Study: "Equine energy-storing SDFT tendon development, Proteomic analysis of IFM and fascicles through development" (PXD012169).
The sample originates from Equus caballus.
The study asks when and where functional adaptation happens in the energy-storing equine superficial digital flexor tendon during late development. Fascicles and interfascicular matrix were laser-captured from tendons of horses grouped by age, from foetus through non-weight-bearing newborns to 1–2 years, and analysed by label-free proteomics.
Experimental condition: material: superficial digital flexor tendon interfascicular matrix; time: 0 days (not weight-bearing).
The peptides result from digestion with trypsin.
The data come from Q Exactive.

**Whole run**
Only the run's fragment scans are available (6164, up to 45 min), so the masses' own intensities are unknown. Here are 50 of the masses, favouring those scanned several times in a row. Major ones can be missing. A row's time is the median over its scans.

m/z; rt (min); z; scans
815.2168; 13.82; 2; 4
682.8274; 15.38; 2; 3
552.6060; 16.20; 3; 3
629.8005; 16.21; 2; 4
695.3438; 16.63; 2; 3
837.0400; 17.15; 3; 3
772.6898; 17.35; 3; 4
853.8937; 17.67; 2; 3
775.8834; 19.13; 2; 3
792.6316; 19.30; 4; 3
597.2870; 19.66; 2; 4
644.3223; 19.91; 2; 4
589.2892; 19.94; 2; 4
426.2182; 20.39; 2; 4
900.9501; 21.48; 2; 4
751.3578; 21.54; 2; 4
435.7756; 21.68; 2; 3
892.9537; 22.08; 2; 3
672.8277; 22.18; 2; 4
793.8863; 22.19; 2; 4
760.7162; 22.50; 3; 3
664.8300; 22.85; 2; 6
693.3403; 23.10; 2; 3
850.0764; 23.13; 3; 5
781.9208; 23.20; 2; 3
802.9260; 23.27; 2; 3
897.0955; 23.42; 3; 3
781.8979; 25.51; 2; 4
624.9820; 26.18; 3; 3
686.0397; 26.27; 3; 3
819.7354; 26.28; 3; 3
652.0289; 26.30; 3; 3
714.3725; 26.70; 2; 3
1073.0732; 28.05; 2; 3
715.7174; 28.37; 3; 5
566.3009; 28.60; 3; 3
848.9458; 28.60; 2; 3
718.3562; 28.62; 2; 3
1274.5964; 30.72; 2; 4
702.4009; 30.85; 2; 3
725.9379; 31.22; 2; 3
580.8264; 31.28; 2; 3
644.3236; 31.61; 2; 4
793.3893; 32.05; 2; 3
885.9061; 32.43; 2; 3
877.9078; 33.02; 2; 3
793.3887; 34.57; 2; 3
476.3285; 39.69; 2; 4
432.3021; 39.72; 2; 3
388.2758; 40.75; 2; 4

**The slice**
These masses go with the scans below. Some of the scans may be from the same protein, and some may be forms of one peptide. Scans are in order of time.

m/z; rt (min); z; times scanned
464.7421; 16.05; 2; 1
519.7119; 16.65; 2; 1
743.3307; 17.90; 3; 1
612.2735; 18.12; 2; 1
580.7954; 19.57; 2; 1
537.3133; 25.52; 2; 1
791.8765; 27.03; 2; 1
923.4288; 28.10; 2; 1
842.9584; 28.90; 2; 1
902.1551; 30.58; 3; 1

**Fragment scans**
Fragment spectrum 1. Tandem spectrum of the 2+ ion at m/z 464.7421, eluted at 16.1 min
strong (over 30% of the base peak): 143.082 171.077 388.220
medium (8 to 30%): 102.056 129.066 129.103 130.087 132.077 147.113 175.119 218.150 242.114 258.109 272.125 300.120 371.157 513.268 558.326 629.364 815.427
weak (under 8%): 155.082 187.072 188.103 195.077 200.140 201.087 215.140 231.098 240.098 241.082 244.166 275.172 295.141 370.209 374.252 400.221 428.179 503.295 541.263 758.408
Proposed sequence: GP[Oxidation]EAGTPVGK
Posterior probability: 0.70
Lower-ranked matches: none
Peak identities: y1 (147.11), y6 (558.33), y7 (629.36), y8 (758.41), b2 (171.08), b3 (300.12), b4 (371.16), b5 (428.18), y1-H2O (129.10), y1-NH3 (130.09), a2 (143.08), a3 (272.13), int. AG (129.07), int. EA (201.09), int. EAG-H2O (240.10), int. EAG (258.11), imm E (102.06)

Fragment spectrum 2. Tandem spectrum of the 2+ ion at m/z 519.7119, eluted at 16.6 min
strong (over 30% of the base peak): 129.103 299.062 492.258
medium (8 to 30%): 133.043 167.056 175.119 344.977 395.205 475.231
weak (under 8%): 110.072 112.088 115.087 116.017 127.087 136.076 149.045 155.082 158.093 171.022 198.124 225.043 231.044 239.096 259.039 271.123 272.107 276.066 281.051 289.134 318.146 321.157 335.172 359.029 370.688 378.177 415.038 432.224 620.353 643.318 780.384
Proposed sequence: C[Pyro-carbamidomethyl]DC[Carbamidomethyl]KPGYR
Posterior probability: 0.75
Lower-ranked matches: none
Peak identities: y1 (175.12), y3 (395.21), y4 (492.26), y5 (620.35), y6 (780.38), b2 (259.04), y1-NH3 (158.09), y2-NH3 (321.16), y3-NH3 (378.18), y4-NH3 (475.23), a1 (116.02), a2 (231.04), int. PGY (318.15), imm R-NH3 (112.09), imm C(cam) (133.04), imm Y (136.08)

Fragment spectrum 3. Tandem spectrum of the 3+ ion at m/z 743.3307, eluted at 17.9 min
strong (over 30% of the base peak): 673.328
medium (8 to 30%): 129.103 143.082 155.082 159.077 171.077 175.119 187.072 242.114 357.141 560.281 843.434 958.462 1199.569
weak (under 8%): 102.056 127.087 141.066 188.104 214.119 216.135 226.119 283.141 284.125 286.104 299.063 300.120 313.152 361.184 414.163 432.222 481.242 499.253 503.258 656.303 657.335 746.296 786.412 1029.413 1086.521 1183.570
Proposed sequence: unassigned

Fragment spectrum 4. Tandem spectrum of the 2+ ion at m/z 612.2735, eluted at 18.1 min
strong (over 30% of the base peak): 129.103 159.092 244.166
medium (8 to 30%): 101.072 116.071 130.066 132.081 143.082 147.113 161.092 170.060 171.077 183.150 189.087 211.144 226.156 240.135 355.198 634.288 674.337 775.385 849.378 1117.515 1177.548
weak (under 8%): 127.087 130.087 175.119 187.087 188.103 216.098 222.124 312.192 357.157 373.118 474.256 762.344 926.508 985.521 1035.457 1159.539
Proposed sequence: STWSQC[Carbamidomethyl]TEPK
Posterior probability: 0.99
Lower-ranked matches: none
Peak identities: y1 (147.11), y2 (244.17), y4 (474.26), y5 (634.29), y6 (762.34), y7 (849.38), y8 (1035.46), b2 (189.09), y1-H2O (129.10), y1-NH3 (130.09), y2-H2O (226.16), y3-H2O (355.20), b2-H2O (171.08), b3-H2O (357.16), a2 (161.09), int. SQ-CO (188.10), int. SQ (216.10), imm Q (101.07), imm W (159.09)

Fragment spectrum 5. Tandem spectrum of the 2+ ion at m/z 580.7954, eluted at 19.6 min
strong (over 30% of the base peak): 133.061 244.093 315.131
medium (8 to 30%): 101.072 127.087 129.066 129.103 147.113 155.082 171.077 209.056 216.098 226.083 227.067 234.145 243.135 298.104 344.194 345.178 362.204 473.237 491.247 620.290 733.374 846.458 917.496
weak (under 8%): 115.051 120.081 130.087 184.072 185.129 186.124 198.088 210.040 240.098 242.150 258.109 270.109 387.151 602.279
Proposed sequence: DQALLEEQSK
Posterior probability: 0.99
Lower-ranked matches: none
Peak identities: y1 (147.11), y2 (234.15), y3 (362.20), y4 (491.25), y5 (620.29), y6 (733.37), y7 (846.46), y8 (917.50), b2 (244.09), b3 (315.13), y1-H2O (129.10), y1-NH3 (130.09), y3-H2O (344.19), y3-NH3 (345.18), y4-H2O (473.24), y5-H2O (602.28), b2-H2O (226.08), b2-NH3 (227.07), b3-NH3 (298.10), a2 (216.10), int. AL (185.13), int. EQ-H2O (240.10), int. LE (243.14), int. EQ (258.11), int. EEQ (387.15), imm Q (101.07)

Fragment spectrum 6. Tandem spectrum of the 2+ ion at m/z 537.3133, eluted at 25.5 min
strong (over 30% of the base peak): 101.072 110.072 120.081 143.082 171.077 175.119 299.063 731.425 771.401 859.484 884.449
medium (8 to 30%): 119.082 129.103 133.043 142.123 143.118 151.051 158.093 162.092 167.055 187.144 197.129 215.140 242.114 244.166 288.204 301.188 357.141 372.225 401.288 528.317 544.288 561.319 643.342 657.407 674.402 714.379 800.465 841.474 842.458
Proposed sequence: LTQGIC[Carbamidomethyl]LLR
Posterior probability: 0.99
Lower-ranked matches: none
Peak identities: y1 (175.12), y2 (288.20), y3 (401.29), y4 (561.32), y5 (674.40), y6 (731.43), y7 (859.48), b2 (215.14), y1-NH3 (158.09), y4-NH3 (544.29), y7-NH3 (842.46), b2-H2O (197.13), a2 (187.14), imm Q (101.07), imm C(cam) (133.04)

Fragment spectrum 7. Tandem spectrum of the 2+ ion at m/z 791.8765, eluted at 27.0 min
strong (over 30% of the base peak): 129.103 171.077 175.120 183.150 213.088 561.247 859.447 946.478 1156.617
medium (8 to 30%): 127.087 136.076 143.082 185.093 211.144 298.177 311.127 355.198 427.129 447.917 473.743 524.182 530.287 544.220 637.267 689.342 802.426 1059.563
Proposed sequence: C[Pyro-carbamidomethyl]APDPLSGLKPC[Carbamidomethyl]ER
Posterior probability: 0.70
Lower-ranked matches: none
Peak identities: y1 (175.12), y4 (561.25), y5 (689.34), y6 (802.43), y7 (859.45), y8 (946.48), y8²⁺ (473.74), y9 (1059.56), y9²⁺ (530.29), y10 (1156.62), b4 (427.13), b5 (524.18), b6 (637.27), y4-NH3 (544.22), int. PL-CO (183.15), int. PD-CO (185.09), int. PL (211.14), int. PD (213.09), int. PLS (298.18), int. PLSG (355.20)

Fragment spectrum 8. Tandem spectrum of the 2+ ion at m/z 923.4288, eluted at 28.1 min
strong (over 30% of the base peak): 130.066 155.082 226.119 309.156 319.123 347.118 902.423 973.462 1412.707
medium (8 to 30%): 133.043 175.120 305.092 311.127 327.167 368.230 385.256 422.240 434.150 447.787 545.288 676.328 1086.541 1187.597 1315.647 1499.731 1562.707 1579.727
Proposed sequence: C[Carbamidomethyl]WSPGATIAPEMC[Carbamidomethyl]PIR
Posterior probability: 0.99
Lower-ranked matches: none
Peak identities: y1 (175.12), y3 (385.26), y4 (545.29), y5 (676.33), y7 (902.42), y8 (973.46), y9 (1086.54), y10 (1187.60), y12 (1315.65), y13 (1412.71), y14 (1499.73), b2 (347.12), b3 (434.15), y3-NH3 (368.23), a1 (133.04), a2 (319.12), int. PG (155.08), int. PGA (226.12), int. PGAT (327.17)

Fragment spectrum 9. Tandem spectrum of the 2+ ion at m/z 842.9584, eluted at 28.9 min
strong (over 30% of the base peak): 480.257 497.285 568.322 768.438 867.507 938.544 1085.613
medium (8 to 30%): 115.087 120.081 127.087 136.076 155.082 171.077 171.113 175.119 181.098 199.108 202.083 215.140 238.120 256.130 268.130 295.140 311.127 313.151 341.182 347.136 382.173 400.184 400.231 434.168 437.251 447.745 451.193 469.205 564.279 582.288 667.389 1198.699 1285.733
Proposed sequence: SGGPTSLFAVTVAPPGAR
Posterior probability: 0.99
Lower-ranked matches: none
Peak identities: y1 (175.12), y4 (400.23), y5 (497.29), y6 (568.32), y7 (667.39), y8 (768.44), y9 (867.51), y10 (938.54), y11 (1085.61), y12 (1198.70), y13 (1285.73), b3 (202.08), b5 (400.18), y5-NH3 (480.26), b5-H2O (382.17), b6-H2O (469.21), b7-H2O (582.29), int. GP-CO (127.09), int. GP (155.08), int. AV (171.11), int. PT-H2O (181.10), int. PT (199.11), int. GPT-H2O (238.12), int. GPT (256.13), int. GGPT (313.15), imm F (120.08)

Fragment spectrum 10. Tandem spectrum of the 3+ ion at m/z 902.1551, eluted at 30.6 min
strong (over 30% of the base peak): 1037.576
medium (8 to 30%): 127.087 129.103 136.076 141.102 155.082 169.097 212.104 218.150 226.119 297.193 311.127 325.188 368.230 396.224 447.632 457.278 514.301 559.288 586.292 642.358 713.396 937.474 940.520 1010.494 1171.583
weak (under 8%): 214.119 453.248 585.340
Proposed sequence: YAPAGVGALGDAGALAGVGVPGGLAGAGPAAAK
Posterior probability: 0.90
Lower-ranked matches: none
Peak identities: y2 (218.15), y5 (457.28), y6 (514.30), y7 (585.34), y8 (642.36), y9 (713.40), y12 (940.52), y13 (1037.58), b6 (559.29), b14 (1171.58), y1-H2O (129.10), int. PG-CO (127.09), int. AP-CO (141.10), int. PG (155.08), int. AP (169.10), int. PGG (212.10), int. GVG (214.12), int. PAG (226.12), int. PAGV (325.19), int. PGGLA (396.22), int. PAGVGA (453.25), imm Y (136.08)

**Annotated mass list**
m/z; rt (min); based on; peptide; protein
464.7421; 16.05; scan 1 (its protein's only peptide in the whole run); GP[Oxidation]EAGTPVGK (uncertain); TASOR2, if the peptide is right (rests on one peptide)
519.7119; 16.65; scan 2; C[Pyro-carbamidomethyl]DC[Carbamidomethyl]KPGYR (uncertain); FBN1, if the peptide is right
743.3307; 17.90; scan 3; no label; -
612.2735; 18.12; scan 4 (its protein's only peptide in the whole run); STWSQC[Carbamidomethyl]TEPK; TM4SF1 (rests on one peptide)
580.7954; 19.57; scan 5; DQALLEEQSK; ACTN4
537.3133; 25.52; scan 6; LTQGIC[Carbamidomethyl]LLR; CD34
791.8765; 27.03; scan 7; C[Pyro-carbamidomethyl]APDPLSGLKPC[Carbamidomethyl]ER (uncertain); NID2, if the peptide is right
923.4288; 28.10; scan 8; C[Carbamidomethyl]WSPGATIAPEMC[Carbamidomethyl]PIR; FBN1
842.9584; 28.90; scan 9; SGGPTSLFAVTVAPPGAR; HNRNPU
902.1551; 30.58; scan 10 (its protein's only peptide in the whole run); YAPAGVGALGDAGALAGVGVPGGLAGAGPAAAK; ELN (rests on one peptide)